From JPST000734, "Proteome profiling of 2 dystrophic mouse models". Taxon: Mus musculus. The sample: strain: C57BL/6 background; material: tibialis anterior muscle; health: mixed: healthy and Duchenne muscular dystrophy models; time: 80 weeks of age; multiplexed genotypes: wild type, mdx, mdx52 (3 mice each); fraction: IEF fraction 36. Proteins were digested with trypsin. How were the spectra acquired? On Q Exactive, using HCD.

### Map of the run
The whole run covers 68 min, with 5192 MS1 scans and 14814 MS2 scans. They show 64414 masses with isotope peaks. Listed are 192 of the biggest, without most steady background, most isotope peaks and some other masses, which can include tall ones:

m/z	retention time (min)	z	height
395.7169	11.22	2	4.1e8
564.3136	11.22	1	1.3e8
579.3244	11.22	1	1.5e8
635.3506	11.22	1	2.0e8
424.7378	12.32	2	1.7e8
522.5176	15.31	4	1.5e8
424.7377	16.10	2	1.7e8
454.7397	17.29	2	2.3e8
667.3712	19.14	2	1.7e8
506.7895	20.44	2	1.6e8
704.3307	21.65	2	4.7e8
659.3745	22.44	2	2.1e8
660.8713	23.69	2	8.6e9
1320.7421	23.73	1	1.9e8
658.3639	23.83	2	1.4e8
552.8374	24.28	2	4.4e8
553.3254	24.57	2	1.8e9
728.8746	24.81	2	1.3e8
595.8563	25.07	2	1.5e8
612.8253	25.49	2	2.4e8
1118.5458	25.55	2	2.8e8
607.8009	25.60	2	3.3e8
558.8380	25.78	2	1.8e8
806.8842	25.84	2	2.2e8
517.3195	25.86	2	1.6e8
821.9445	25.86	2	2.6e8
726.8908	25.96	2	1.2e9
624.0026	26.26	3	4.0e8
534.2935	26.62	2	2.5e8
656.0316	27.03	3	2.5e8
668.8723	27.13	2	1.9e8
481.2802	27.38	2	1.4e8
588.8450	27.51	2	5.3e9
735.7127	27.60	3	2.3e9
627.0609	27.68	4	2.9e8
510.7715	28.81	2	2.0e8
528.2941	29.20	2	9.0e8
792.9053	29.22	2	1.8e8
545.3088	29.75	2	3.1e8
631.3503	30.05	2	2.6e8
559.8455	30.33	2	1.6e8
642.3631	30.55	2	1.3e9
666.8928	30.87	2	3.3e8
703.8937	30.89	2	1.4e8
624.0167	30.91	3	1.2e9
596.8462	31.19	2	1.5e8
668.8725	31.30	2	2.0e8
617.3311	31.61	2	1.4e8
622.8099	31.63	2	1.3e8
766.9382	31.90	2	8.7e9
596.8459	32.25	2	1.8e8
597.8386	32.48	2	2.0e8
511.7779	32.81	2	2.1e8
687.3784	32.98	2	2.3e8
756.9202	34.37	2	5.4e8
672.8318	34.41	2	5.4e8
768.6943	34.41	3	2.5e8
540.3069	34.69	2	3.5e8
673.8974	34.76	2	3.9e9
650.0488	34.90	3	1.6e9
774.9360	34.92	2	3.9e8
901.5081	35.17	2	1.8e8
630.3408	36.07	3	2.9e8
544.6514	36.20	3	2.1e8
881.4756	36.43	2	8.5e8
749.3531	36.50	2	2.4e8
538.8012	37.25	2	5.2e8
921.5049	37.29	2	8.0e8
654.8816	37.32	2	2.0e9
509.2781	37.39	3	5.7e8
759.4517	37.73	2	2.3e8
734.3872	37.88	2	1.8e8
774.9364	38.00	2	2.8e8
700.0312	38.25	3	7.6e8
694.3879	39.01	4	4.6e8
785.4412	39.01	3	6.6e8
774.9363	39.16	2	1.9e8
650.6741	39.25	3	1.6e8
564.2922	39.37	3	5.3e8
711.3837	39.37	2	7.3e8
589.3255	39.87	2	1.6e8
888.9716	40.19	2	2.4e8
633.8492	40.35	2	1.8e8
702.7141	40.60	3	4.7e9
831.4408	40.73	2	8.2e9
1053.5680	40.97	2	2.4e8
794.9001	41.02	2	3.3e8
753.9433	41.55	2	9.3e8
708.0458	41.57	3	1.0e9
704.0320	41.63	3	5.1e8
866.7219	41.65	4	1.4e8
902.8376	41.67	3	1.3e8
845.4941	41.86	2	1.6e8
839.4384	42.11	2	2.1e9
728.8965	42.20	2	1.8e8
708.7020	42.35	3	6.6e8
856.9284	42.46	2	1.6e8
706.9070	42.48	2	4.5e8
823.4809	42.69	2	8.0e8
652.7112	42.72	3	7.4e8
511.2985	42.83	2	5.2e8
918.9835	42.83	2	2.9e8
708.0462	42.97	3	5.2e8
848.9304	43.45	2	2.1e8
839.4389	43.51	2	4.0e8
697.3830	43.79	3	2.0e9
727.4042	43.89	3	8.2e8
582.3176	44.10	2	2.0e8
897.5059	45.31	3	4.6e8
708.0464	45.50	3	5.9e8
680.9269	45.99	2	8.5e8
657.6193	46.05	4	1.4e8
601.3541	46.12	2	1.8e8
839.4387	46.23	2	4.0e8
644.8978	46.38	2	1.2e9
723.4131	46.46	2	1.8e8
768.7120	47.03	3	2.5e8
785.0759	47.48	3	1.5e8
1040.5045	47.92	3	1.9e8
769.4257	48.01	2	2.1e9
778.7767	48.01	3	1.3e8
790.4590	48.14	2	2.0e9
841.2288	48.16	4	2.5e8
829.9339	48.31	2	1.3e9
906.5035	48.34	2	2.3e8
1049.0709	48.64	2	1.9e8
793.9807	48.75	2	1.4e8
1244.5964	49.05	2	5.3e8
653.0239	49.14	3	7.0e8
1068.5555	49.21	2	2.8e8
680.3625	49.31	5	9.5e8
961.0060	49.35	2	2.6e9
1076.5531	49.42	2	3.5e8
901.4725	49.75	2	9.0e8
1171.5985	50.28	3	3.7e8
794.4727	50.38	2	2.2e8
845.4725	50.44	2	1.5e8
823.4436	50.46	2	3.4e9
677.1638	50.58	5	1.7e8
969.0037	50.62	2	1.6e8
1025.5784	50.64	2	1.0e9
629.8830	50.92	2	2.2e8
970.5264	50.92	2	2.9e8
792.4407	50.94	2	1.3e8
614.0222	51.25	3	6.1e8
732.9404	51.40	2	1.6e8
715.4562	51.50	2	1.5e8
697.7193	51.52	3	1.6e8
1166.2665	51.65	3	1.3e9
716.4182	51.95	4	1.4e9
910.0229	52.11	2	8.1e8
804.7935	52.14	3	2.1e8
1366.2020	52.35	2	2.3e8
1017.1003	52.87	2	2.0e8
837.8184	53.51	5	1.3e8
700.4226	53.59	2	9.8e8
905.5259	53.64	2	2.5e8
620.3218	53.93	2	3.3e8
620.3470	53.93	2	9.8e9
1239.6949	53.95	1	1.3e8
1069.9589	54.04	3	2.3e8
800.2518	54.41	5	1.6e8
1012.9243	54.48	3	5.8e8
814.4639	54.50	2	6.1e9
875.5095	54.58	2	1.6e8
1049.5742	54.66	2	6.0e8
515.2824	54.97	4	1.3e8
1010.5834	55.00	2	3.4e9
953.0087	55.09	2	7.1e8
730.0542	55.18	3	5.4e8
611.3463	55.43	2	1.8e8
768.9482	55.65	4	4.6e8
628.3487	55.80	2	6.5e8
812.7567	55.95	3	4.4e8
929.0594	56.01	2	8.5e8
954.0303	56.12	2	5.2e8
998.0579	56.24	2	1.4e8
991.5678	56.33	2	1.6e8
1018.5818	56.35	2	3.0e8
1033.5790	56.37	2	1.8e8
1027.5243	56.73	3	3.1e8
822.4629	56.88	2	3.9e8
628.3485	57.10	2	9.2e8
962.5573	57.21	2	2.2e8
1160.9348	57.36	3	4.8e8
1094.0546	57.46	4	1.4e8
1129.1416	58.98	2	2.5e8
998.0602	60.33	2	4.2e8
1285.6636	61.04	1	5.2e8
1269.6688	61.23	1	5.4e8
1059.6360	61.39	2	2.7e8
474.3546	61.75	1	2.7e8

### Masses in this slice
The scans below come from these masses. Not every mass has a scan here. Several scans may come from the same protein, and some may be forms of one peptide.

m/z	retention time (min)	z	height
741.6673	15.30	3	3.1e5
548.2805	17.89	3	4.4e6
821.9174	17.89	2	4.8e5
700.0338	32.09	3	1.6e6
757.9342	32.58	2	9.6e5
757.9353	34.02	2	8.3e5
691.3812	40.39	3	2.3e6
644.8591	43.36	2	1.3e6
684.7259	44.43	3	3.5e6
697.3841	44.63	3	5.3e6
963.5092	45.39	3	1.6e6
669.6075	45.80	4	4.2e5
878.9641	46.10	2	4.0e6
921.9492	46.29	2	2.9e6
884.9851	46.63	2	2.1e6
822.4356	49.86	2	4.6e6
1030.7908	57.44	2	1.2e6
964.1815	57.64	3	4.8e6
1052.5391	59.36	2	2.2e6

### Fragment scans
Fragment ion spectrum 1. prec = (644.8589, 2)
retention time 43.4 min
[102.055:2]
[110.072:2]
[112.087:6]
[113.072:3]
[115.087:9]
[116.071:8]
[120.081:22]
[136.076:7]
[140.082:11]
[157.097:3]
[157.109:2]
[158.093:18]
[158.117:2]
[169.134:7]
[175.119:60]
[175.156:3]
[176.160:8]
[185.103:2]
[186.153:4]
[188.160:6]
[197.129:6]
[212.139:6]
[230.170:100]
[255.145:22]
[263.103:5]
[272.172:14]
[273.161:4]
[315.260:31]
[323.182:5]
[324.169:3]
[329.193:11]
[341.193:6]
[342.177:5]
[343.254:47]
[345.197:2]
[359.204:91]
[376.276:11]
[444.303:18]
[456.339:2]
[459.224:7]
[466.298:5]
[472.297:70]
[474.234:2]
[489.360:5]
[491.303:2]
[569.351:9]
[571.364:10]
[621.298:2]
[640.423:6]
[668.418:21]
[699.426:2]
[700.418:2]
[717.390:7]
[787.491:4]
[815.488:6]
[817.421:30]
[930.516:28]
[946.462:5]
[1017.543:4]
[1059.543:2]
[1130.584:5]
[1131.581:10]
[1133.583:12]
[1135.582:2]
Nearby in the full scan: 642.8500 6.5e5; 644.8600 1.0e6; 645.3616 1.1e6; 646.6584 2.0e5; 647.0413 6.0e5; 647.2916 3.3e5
Ion assignments: {"102.055": "imm. E", "112.087": "imm. R-NH3", "120.081": "imm. F", "157.109": "y1-H2O", "158.093": "y1-NH3", "169.134": "internal-PV-CO", "175.119": "y1", "197.129": "internal-PV", "230.170": "tag ion", "255.145": "y2-NH3", "263.103": "internal-FD", "272.172": "y2", "315.260": "a1", "341.193": "y3-H2O", "342.177": "y3-NH3", "343.254": "b1", "359.204": "y3", "444.303": "a2", "459.224": "internal-PVFD", "472.297": "b2", "474.234": "y4", "569.351": "b3", "621.298": "y5", "640.423": "a4", "668.418": "b4", "787.491": "a5", "815.488": "b5", "817.421": "y7", "930.516": "b6", "946.462": "y8", "1017.543": "b7"}
First choice: (tmt)-LEPVFDSPR
Confidence: near certain, 99%
From: SUN domain-containing protein 1 (Sun1, Q9D666)

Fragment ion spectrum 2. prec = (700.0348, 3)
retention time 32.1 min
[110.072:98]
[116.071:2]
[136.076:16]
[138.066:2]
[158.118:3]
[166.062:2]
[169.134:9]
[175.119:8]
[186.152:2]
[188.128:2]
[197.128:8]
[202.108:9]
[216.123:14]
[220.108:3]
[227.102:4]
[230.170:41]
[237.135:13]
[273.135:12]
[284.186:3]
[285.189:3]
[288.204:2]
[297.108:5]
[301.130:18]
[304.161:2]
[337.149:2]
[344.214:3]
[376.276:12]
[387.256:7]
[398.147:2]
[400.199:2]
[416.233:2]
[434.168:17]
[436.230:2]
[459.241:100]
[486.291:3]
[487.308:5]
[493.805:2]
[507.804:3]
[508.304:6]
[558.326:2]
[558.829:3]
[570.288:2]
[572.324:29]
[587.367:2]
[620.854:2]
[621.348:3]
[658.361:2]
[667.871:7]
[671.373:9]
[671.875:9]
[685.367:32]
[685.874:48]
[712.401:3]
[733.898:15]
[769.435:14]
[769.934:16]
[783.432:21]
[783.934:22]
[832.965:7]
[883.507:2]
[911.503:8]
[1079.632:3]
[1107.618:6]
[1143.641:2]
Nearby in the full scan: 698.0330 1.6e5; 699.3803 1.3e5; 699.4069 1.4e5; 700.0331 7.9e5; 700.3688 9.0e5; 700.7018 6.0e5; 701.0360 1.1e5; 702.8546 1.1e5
Ion assignments: {"110.072": "imm. H", "136.076": "imm. Y", "169.134": "internal-PV-CO", "197.128": "internal-PV", "227.102": "internal-EP", "230.170": "tag ion", "237.135": "internal-VH", "273.135": "internal-HY-CO", "297.108": "y2", "301.130": "internal-HY", "344.214": "b2", "400.199": "internal-VHY", "434.168": "y3", "459.241": "b3", "487.308": "internal-K(tmt)E", "507.804": "b6²⁺", "572.324": "b7²⁺", "620.854": "b8²⁺", "685.367": "b9²⁺", "685.874": "b9²⁺+i", "733.898": "b10²⁺", "783.432": "b11²⁺", "783.934": "b11²⁺+i", "832.965": "b12²⁺", "911.503": "internal-PTK(tmt)EPE", "1143.641": "b7"}
First choice: (tmt)-GGDPTK(tmt)EPEPVVHYD
Confidence: near certain, 99%
From: NADH dehydrogenase [ubiquinone] 1 beta subcomplex subunit 8, mitochondrial (Ndufb8, Q9D6J5)

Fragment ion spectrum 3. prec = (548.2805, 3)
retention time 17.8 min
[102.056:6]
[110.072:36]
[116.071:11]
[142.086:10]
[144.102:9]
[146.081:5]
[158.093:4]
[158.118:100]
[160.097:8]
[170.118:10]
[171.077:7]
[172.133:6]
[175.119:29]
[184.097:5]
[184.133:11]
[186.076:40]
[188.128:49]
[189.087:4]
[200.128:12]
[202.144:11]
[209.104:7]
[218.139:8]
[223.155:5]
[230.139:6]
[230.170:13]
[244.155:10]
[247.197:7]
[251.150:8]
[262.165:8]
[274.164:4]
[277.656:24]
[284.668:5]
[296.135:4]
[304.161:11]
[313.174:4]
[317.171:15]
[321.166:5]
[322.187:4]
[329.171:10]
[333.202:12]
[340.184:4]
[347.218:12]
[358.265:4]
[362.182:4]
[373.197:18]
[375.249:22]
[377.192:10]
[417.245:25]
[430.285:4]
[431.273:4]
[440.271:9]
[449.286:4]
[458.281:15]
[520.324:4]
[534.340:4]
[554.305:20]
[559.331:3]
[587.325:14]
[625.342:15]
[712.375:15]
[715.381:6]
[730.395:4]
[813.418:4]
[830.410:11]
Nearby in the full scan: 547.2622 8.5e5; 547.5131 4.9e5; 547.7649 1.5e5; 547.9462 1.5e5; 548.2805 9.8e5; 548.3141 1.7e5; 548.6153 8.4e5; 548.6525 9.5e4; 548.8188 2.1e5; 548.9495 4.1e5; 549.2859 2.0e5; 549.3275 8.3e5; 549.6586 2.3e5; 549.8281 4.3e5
Ion assignments: {"102.056": "imm. E", "110.072": "imm. H", "158.093": "y1-NH3", "175.119": "y1", "230.170": "tag ion", "277.656": "y4²⁺", "296.135": "internal-SAH", "304.161": "y2", "313.174": "y5²⁺", "322.187": "internal-AHL", "417.245": "y3", "430.285": "a1", "458.281": "b1", "554.305": "y4", "559.331": "a2", "587.325": "b2", "625.342": "y5", "712.375": "y6", "715.381": "b3", "813.418": "y7", "830.410": "b4"}
First choice: (tmt)-K(succ)EQDTSAHLER
Confidence: very likely, 90%
From: Myosin-4 (Myh4, Q5SX39) (or a close relative)

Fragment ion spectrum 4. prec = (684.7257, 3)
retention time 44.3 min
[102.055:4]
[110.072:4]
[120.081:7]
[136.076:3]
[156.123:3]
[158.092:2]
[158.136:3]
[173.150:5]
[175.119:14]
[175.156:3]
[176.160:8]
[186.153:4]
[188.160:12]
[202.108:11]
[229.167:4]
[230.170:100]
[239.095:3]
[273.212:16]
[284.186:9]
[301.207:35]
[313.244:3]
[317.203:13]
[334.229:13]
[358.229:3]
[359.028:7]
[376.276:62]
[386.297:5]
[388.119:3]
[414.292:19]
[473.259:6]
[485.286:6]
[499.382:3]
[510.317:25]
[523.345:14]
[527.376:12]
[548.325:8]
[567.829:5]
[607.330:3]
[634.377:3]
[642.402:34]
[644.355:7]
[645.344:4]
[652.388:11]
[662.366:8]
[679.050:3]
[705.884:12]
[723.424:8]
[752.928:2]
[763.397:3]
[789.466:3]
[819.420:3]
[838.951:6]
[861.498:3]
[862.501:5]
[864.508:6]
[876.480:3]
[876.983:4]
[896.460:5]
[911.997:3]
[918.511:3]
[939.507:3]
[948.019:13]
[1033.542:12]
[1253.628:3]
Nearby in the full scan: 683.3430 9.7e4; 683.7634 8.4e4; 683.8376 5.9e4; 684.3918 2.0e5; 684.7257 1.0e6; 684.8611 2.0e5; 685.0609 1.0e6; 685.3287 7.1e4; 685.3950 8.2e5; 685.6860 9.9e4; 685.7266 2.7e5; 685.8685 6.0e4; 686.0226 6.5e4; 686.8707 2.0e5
Ion assignments: {"102.055": "imm. E", "120.081": "imm. F", "230.170": "tag ion", "273.212": "a1", "301.207": "b1", "376.276": "y1", "386.297": "a2", "414.292": "b2", "499.382": "a3", "510.317": "y5²⁺", "527.376": "b3", "548.325": "y3", "567.829": "y6²⁺", "642.402": "b4", "644.355": "y4-H2O", "645.344": "y4-NH3", "662.366": "y4", "679.050": "precursor-NH3³⁺", "705.884": "y8²⁺", "752.928": "b9²⁺", "763.397": "y9²⁺", "789.466": "b5", "838.951": "b11²⁺", "876.480": "y11²⁺", "876.983": "y11²⁺+i", "918.511": "b6", "1033.542": "b7"}
First choice: (tmt)-ALLDFEDK(tmt)NGDK(tmt)
Confidence: near certain, 99%
From: Major vault protein (Mvp, Q9EQK5)

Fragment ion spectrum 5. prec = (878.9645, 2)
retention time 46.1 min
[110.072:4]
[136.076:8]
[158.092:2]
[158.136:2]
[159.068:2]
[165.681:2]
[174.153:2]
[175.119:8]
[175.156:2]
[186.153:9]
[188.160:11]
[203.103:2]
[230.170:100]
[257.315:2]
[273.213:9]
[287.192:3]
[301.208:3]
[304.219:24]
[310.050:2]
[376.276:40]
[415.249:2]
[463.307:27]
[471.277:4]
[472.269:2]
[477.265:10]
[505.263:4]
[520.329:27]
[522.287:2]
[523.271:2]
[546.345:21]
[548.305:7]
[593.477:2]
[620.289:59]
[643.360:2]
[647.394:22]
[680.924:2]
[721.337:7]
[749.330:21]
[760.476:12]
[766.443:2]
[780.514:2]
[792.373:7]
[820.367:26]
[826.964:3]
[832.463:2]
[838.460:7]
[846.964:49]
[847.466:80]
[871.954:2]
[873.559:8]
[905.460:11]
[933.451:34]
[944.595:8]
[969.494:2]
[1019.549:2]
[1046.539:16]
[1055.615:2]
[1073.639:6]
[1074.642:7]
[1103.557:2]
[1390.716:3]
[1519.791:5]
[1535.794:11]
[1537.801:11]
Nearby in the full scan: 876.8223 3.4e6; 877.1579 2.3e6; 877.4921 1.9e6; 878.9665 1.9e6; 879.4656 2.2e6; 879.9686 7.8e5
Ion assignments: {"230.170": "tag ion", "287.192": "b1", "376.276": "y1", "463.307": "y2", "477.265": "a2", "505.263": "b2", "546.345": "y3-CH4SO", "620.289": "b3", "647.394": "y4-CH4SO", "721.337": "a4", "749.330": "b4", "760.476": "y5-CH4SO", "792.373": "a5", "820.367": "b5", "846.964": "precursor-CH4SO²⁺", "847.466": "precursor-CH4SO²⁺+i", "873.559": "y6-CH4SO", "905.460": "a6", "933.451": "b6", "944.595": "y7-CH4SO", "1046.539": "b7", "1073.639": "y8-CH4SO", "1074.642": "y8-CH4SO+i"}
First choice: (tmt)-GW(diox)DEALLTM(ox)SK(tmt)
Confidence: very likely, 90%
From: Peptidyl-prolyl cis-trans isomerase FKBP3 (Fkbp3, Q62446)

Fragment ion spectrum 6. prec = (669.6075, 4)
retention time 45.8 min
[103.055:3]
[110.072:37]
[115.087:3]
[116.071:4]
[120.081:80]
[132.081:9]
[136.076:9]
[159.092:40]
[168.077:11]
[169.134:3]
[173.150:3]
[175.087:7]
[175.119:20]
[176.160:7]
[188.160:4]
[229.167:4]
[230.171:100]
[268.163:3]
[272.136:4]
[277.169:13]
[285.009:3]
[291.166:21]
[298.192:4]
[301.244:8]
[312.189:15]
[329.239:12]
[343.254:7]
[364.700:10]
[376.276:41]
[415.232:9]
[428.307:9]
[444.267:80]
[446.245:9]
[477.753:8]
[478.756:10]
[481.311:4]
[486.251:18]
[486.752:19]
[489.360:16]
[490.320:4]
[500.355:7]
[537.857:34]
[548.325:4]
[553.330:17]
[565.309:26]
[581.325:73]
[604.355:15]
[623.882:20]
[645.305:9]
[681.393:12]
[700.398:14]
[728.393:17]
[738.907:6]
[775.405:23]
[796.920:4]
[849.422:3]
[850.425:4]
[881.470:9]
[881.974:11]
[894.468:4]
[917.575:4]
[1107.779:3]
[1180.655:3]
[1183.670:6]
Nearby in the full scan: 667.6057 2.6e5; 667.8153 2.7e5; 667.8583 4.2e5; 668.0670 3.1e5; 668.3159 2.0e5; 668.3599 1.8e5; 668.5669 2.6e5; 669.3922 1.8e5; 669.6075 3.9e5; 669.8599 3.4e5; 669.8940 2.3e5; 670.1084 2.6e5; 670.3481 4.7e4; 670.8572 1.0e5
Ion assignments: {"110.072": "imm. H", "120.081": "imm. F", "159.092": "imm. W", "230.171": "tag ion", "291.166": "b3²⁺", "301.244": "a1", "329.239": "b1", "364.700": "b4²⁺", "376.276": "y1", "444.267": "b2", "481.311": "y5²⁺", "486.251": "b6²⁺", "486.752": "b6²⁺+i", "490.320": "y2", "537.857": "y6²⁺", "553.330": "a3", "581.325": "b3", "623.882": "y8²⁺", "681.393": "y9²⁺", "700.398": "a4", "728.393": "b4", "738.907": "y10²⁺", "881.470": "y13²⁺", "881.974": "y13²⁺+i"}
First choice: (tmt)-VDHFWGLDDDGDLK(tmt)GGNK(tmt)
Confidence: near certain, 99%
From: SUN domain-containing protein 1 (Sun1, Q9D666)

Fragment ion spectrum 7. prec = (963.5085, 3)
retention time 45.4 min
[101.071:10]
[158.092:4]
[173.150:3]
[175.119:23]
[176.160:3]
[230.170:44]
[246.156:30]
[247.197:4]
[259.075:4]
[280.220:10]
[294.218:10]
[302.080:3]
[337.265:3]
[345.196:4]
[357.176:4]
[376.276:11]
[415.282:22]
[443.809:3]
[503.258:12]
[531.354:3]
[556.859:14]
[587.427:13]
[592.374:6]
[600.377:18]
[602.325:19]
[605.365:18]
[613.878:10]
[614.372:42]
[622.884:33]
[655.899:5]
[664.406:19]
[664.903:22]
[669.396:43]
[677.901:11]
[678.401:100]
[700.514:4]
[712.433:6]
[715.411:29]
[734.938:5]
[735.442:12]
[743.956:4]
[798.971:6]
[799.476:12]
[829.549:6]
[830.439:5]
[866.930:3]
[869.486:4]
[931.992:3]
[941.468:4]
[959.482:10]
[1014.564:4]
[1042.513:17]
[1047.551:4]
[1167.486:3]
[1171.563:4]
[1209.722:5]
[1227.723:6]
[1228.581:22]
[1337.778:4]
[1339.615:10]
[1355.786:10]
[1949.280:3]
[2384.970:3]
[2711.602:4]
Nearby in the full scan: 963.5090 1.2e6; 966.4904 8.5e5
Ion assignments: {"101.071": "imm. Q", "158.092": "y1-NH3", "175.119": "y1", "230.170": "tag ion", "246.156": "y2", "294.218": "b1²⁺", "357.176": "internal-VQE", "415.282": "b3²⁺", "503.258": "y4", "587.427": "b1", "602.325": "y5", "605.365": "b7-H2O²⁺", "614.372": "b7²⁺", "669.396": "b8-H2O²⁺", "678.401": "b8²⁺", "700.514": "b2", "715.411": "y6", "734.938": "b9²⁺", "798.971": "b10²⁺", "829.549": "b3", "830.439": "y7", "941.468": "y8-H2O", "959.482": "y8", "1042.513": "y9-CH4SO", "1171.563": "y10-CH4SO", "1209.722": "b7-H2O", "1227.723": "b7", "1228.581": "y11-CH4SO", "1337.778": "b8-H2O", "1355.786": "b8"}
First choice: (tmt)-K(tmt)LETD(-h2o)ISQIQGEM(ox)EDIVQEAR
Confidence: likely, 70%
Lower-ranked matches: (tmt)-K(tmt)LET(-h2o)DISQIQGEM(ox)EDIVQEAR (long shot, 10%); (tmt)-K(tmt)LETDIS(-h2o)QIQGEM(ox)EDIVQEAR (long shot, 10%)
From: Myosin-4 (Myh4, Q5SX39) (or a close relative)

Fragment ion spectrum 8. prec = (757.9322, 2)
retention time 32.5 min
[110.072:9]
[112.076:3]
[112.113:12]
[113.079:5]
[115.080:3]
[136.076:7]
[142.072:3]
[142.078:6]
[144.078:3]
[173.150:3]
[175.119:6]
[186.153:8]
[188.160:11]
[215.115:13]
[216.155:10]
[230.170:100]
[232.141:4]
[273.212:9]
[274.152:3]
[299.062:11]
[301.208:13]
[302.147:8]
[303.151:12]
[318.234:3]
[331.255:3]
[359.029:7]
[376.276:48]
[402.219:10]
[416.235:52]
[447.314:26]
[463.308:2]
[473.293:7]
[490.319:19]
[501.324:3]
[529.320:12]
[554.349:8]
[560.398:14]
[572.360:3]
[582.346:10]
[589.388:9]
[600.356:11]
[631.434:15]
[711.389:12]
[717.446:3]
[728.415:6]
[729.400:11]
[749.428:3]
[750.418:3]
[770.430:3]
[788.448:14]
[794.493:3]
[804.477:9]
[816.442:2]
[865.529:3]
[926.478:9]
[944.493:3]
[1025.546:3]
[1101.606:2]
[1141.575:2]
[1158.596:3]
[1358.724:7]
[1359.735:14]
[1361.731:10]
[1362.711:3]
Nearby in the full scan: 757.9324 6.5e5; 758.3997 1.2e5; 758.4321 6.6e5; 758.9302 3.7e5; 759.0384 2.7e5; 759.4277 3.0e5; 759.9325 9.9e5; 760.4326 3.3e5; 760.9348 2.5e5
Ion assignments: {"230.170": "tag ion", "273.212": "a1", "301.208": "b1", "376.276": "y1", "416.235": "b2", "473.293": "y2-NH3", "490.319": "y2", "501.324": "a3", "529.320": "b3", "572.360": "y3-NH3", "582.346": "b4-H2O", "589.388": "y3", "600.356": "b4", "711.389": "b5", "717.446": "y4", "804.477": "y5", "926.478": "b7", "1025.546": "b8"}
First choice: (tmt)-ADIAE(-h2o)SQVNK(tmt)
Confidence: very likely, 85%
Lower-ranked matches: none of these (long shot, 15%)
From: Myosin-4 (Myh4, Q5SX39) (or a close relative)

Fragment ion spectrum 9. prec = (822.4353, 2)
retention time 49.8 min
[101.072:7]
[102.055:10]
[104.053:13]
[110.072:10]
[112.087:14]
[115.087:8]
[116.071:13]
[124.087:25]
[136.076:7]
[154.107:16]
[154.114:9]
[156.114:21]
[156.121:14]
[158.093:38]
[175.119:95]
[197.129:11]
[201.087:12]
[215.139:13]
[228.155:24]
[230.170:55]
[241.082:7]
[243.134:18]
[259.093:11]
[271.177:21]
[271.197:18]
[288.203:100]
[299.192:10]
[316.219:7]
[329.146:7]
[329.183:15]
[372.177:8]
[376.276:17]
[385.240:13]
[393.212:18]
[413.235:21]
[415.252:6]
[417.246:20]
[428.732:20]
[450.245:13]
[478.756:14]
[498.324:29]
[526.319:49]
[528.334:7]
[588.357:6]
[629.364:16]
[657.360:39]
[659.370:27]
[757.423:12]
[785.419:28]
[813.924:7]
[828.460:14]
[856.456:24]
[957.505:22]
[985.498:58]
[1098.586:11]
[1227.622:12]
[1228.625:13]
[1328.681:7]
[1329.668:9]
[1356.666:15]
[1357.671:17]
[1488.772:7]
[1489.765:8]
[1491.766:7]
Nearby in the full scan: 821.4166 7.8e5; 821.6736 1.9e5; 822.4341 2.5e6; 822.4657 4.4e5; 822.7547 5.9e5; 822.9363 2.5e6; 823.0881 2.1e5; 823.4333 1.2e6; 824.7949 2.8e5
Ion assignments: none made
First choice: no reliable match

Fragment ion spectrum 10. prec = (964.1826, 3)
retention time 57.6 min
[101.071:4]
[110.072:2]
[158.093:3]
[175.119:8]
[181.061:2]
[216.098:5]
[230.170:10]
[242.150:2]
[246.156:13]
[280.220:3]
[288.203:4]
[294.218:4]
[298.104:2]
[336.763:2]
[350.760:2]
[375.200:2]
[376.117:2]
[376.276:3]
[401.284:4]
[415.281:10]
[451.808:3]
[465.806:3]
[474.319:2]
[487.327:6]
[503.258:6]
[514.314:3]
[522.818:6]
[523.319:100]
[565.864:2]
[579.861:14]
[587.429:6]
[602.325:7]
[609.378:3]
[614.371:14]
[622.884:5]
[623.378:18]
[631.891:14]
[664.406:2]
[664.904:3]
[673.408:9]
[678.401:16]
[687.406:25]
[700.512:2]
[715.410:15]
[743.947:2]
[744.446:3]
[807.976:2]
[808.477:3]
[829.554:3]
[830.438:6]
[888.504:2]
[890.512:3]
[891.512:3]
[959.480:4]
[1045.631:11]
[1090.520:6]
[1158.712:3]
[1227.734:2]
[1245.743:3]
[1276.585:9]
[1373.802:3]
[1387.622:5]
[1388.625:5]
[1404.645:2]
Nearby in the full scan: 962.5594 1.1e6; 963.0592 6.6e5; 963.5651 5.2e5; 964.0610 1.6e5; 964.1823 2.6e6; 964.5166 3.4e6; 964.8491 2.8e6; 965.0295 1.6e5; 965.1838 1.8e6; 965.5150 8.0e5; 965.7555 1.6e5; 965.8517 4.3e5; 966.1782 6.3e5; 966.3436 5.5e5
Ion assignments: {"101.071": "imm. Q", "158.093": "y1-NH3", "175.119": "y1", "216.098": "internal-SQ", "230.170": "tag ion", "242.150": "internal-QI", "246.156": "y2", "294.218": "b1²⁺", "350.760": "b2²⁺", "375.200": "y3", "376.117": "internal-MED", "415.281": "b3²⁺", "465.806": "b4²⁺", "503.258": "y4", "514.314": "b5-H2O²⁺", "523.319": "b5²⁺", "579.861": "b6²⁺", "587.429": "b1", "602.325": "y5", "614.371": "b7-H2O²⁺", "623.378": "b7²⁺", "678.401": "b8-H2O²⁺", "687.406": "b8²⁺", "700.512": "b2", "715.410": "y6", "743.947": "b9²⁺", "744.446": "b9²⁺+i", "807.976": "b10²⁺", "808.477": "b10²⁺+i", "829.554": "b3", "830.438": "y7", "959.480": "y8", "1045.631": "b5", "1090.520": "y9", "1158.712": "b6", "1227.734": "b7-H2O", "1245.743": "b7", "1276.585": "y11", "1373.802": "b8", "1387.622": "y12-NH3", "1388.625": "y12-NH3+i", "1404.645": "y12"}
First choice: (tmt)-K(tmt)LETDISQIQGEMEDIVQEAR
Confidence: near certain, 99%
From: Myosin-4 (Myh4, Q5SX39) (or a close relative)

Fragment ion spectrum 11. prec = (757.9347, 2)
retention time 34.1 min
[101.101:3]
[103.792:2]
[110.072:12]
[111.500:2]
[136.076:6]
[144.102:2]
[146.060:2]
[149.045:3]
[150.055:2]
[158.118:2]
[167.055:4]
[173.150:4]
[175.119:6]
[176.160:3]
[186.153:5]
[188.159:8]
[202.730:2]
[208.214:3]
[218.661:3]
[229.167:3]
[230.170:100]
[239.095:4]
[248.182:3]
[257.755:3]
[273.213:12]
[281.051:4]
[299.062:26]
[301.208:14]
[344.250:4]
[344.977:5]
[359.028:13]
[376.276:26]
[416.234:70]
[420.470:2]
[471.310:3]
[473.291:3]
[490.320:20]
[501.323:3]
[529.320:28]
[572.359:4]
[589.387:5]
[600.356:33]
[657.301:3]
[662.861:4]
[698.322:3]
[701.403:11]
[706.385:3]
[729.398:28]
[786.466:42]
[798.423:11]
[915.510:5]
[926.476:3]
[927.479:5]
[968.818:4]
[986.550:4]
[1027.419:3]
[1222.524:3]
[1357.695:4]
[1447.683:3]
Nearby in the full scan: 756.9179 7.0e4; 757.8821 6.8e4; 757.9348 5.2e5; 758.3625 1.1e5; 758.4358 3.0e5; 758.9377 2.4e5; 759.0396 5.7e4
Same precursor as scan 8, but 2 min later. A modification may sit on another residue here, which would move the fragments between the two sites. Shared peaks include that scan's b1, b2, b3, b4, b7, y1, y2 and y3.
Ion assignments: {"230.170": "tag ion", "273.213": "a1", "301.208": "b1", "376.276": "y1", "416.234": "b2", "473.291": "y2-NH3", "490.320": "y2", "501.323": "a3", "529.320": "b3", "572.359": "y3-NH3", "589.387": "y3", "600.356": "b4", "701.403": "a5", "729.398": "b5", "786.466": "y5", "798.423": "b6", "915.510": "y6", "926.476": "b7", "986.550": "y7"}
First choice: (tmt)-ADIAES(-h2o)QVNK(tmt)
Confidence: very likely, 90%
From: Myosin-4 (Myh4, Q5SX39) (or a close relative)

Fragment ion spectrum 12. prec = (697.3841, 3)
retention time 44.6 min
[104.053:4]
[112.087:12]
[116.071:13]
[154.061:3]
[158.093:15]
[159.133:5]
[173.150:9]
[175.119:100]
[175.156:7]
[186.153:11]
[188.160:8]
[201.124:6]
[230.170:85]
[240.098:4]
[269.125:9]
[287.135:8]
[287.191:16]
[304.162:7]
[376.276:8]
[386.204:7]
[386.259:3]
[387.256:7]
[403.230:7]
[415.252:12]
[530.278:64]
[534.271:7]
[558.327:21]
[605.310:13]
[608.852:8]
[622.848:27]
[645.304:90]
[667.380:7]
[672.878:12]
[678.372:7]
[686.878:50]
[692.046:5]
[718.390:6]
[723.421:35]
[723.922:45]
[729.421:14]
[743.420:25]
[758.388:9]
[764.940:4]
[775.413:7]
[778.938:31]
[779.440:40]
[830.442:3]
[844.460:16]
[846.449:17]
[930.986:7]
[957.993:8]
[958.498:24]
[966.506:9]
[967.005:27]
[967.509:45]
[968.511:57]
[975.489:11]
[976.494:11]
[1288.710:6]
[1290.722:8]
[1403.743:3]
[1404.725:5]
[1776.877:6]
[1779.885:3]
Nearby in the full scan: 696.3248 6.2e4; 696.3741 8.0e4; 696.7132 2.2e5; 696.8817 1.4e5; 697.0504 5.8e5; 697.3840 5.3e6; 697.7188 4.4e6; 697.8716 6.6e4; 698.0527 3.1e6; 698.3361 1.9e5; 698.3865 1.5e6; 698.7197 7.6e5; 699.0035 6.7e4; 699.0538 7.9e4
Ion assignments: {"104.053": "imm. M", "112.087": "imm. R-NH3", "158.093": "y1-NH3", "175.119": "y1", "230.170": "tag ion", "287.135": "y2-NH3", "287.191": "b1", "304.162": "y2", "386.204": "y3-NH3", "387.256": "a2", "403.230": "y3", "415.252": "b2", "530.278": "b3", "534.271": "y4", "558.327": "b6²⁺", "605.310": "y5", "622.848": "b7²⁺", "645.304": "b4", "686.878": "b8²⁺", "718.390": "y6", "723.421": "y10²⁺", "723.922": "y10²⁺+i", "743.420": "b9²⁺", "758.388": "b5", "778.938": "b10²⁺", "779.440": "b10²⁺+i", "844.460": "b11²⁺", "846.449": "y7", "975.489": "y8", "976.494": "y8+i"}
First choice: (tmt)-GQDDLK(tmt)EQLAMVER
Confidence: near certain, 99%
From: Myosin-4 (Myh4, Q5SX39)

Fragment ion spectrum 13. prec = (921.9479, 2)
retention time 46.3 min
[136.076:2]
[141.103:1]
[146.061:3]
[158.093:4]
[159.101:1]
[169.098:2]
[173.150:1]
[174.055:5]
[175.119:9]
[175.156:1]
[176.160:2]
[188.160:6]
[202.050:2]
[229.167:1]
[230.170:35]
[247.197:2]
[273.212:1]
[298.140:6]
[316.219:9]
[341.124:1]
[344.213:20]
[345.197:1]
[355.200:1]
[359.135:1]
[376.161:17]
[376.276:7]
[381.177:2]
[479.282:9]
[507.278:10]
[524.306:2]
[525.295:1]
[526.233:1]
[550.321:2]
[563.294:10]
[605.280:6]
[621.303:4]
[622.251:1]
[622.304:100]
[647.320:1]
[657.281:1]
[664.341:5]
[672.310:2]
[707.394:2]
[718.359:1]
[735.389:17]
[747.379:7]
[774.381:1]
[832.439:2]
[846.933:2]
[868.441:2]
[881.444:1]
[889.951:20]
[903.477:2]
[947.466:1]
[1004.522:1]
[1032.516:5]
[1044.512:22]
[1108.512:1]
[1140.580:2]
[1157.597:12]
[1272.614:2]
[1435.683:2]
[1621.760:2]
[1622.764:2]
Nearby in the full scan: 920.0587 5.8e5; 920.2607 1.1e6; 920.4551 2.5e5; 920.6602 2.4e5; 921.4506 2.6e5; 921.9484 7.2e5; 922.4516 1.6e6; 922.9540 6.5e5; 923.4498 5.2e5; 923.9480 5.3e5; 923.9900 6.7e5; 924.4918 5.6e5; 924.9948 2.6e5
Ion assignments: {"136.076": "imm. Y", "141.103": "internal-PA-CO", "158.093": "y1-NH3", "169.098": "internal-PA", "175.119": "y1", "230.170": "tag ion", "298.140": "internal-PAE", "316.219": "a1", "344.213": "b1", "376.161": "y2-NH3", "479.282": "a2", "507.278": "b2", "563.294": "y4", "605.280": "b3-NH3", "622.304": "b3", "647.320": "y5-NH3", "664.341": "y5", "707.394": "a4", "718.359": "b4-NH3", "735.389": "b4", "747.379": "y6-CH4SO", "832.439": "b5", "889.951": "precursor-CH4SO²⁺", "903.477": "b6", "947.466": "y8-CH4SO", "1004.522": "a7", "1032.516": "b7", "1044.512": "y9-CH4SO", "1108.512": "y9", "1157.597": "y10-CH4SO", "1272.614": "y11-CH4SO", "1435.683": "y12-CH4SO"}
First choice: (tmt)-NYDIPAEM(ox)TGLW(diox)R
Confidence: very likely, 90%
From: Chloride intracellular channel protein 5 (Clic5, Q8BXK9)

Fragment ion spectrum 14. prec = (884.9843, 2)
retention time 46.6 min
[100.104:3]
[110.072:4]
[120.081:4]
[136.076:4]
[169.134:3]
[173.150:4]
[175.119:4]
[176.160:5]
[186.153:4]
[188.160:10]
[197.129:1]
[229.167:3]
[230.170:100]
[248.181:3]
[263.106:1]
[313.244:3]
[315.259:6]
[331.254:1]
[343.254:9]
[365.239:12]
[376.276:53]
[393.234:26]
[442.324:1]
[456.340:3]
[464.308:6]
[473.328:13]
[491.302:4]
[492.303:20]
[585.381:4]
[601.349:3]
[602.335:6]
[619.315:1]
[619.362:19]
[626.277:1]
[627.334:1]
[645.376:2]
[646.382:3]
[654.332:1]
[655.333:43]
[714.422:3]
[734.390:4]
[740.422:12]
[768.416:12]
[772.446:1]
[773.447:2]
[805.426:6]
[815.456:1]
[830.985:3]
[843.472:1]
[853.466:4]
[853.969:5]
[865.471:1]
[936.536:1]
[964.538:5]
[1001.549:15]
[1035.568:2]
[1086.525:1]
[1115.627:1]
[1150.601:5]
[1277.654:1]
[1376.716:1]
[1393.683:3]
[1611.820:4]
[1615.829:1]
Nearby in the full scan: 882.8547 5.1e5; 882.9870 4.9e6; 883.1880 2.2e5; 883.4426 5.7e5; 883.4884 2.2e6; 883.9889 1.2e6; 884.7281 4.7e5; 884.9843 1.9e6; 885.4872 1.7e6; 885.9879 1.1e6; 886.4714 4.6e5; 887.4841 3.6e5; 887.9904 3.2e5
Ion assignments: {"136.076": "imm. Y", "169.134": "internal-PV-CO", "197.129": "internal-PV", "230.170": "tag ion", "263.106": "internal-VM(diox)", "365.239": "a1", "376.276": "y1", "393.234": "b1", "464.308": "a2", "491.302": "y2", "492.303": "b2", "601.349": "y3-H2O", "602.335": "y3-NH3", "619.362": "y3", "626.277": "internal-PVADQD", "627.334": "a3", "655.333": "b3", "734.390": "y4", "740.422": "a4", "768.416": "b4", "805.426": "y5", "865.471": "b5", "964.538": "b6", "1001.549": "y7", "1035.568": "b7", "1150.601": "b8", "1277.654": "y9", "1393.683": "b10"}
First choice: (tmt)-YVM(diox)LPVADQDK(tmt)
Confidence: very likely, 90%
From: Haptoglobin (Hp, Q61646)

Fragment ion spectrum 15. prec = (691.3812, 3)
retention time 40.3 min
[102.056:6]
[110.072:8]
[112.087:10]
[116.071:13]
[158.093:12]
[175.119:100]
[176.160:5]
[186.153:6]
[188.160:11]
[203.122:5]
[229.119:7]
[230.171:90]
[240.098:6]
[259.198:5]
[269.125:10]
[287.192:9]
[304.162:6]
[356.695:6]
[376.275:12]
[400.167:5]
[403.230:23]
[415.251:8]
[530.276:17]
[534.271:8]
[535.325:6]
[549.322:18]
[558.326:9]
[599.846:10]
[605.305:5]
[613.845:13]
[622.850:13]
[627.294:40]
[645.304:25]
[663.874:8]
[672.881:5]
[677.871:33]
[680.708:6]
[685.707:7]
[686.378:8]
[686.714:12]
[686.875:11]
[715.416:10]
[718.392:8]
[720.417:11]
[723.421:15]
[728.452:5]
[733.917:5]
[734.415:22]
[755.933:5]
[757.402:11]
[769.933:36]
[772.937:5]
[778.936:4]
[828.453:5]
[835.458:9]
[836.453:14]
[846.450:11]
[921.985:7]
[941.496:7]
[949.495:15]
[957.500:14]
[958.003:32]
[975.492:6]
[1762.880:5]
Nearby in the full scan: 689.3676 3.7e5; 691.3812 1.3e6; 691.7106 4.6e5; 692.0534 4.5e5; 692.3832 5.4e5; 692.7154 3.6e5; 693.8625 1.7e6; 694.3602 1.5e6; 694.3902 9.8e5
Ion assignments: none made
First choice: unknown

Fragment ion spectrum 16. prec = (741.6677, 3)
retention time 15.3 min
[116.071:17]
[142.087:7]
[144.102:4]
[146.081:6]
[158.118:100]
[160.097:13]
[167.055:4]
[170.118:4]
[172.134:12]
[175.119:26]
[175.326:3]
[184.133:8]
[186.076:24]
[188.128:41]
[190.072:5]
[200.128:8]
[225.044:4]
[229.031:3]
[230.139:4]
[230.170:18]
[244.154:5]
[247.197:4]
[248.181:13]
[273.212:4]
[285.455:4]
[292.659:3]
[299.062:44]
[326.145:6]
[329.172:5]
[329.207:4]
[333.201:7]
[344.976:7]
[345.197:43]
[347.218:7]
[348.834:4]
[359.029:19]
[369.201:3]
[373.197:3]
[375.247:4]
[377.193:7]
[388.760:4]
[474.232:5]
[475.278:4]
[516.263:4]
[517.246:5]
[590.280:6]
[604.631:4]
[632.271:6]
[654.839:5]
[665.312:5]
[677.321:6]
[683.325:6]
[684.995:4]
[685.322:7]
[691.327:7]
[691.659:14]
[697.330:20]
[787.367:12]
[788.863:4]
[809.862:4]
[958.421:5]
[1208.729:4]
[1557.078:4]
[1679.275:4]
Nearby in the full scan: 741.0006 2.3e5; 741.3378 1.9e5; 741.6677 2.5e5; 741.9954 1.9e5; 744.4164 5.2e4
Ion assignments: none made
First choice: unidentified

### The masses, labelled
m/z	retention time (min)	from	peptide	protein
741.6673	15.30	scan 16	unknown	-
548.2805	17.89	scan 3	(tmt)-K(succ)EQDTSAHLER	Myh4 (or a close relative)
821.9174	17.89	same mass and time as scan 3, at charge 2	(tmt)-K(succ)EQDTSAHLER	Myh4 (or a close relative)
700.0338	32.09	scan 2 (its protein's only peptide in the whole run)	(tmt)-GGDPTK(tmt)EPEPVVHYD	Ndufb8 (rests on one peptide)
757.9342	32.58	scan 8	(tmt)-ADIAE(-h2o)SQVNK(tmt)	Myh4 (or a close relative)
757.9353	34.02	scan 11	(tmt)-ADIAES(-h2o)QVNK(tmt)	Myh4 (or a close relative)
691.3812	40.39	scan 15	unknown	-
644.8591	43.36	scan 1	(tmt)-LEPVFDSPR	Sun1
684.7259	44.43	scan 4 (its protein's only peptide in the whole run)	(tmt)-ALLDFEDK(tmt)NGDK(tmt)	Mvp (rests on one peptide)
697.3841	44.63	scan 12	(tmt)-GQDDLK(tmt)EQLAMVER	Myh4
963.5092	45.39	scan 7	(tmt)-K(tmt)LETD(-h2o)ISQIQGEM(ox)EDIVQEAR (site uncertain)	Myh4 (or a close relative)
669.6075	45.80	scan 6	(tmt)-VDHFWGLDDDGDLK(tmt)GGNK(tmt)	Sun1
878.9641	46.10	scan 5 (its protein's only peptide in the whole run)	(tmt)-GW(diox)DEALLTM(ox)SK(tmt)	Fkbp3 (rests on one peptide)
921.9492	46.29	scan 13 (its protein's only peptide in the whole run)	(tmt)-NYDIPAEM(ox)TGLW(diox)R	Clic5 (rests on one peptide)
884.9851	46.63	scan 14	(tmt)-YVM(diox)LPVADQDK(tmt)	Hp
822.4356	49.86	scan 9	unknown	-
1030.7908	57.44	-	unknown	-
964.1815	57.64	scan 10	(tmt)-K(tmt)LETDISQIQGEMEDIVQEAR	Myh4 (or a close relative)
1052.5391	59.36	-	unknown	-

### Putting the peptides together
- Scans 1 and 6: 2 peptides of SUN domain-containing protein 1 (Sun1, Q9D666). These scans cover residues 42-50 and 147-164 of its 913 residues.
- Scans 3, 7, 8, 10, 11 and 12: 4 peptides of Myosin-4 (Myh4, Q5SX39). These scans cover residues 1667-1680, 1733-1753, 1775-1785 and 1914-1923 of its 1939 residues. 3 of the peptides could also come from a close relative.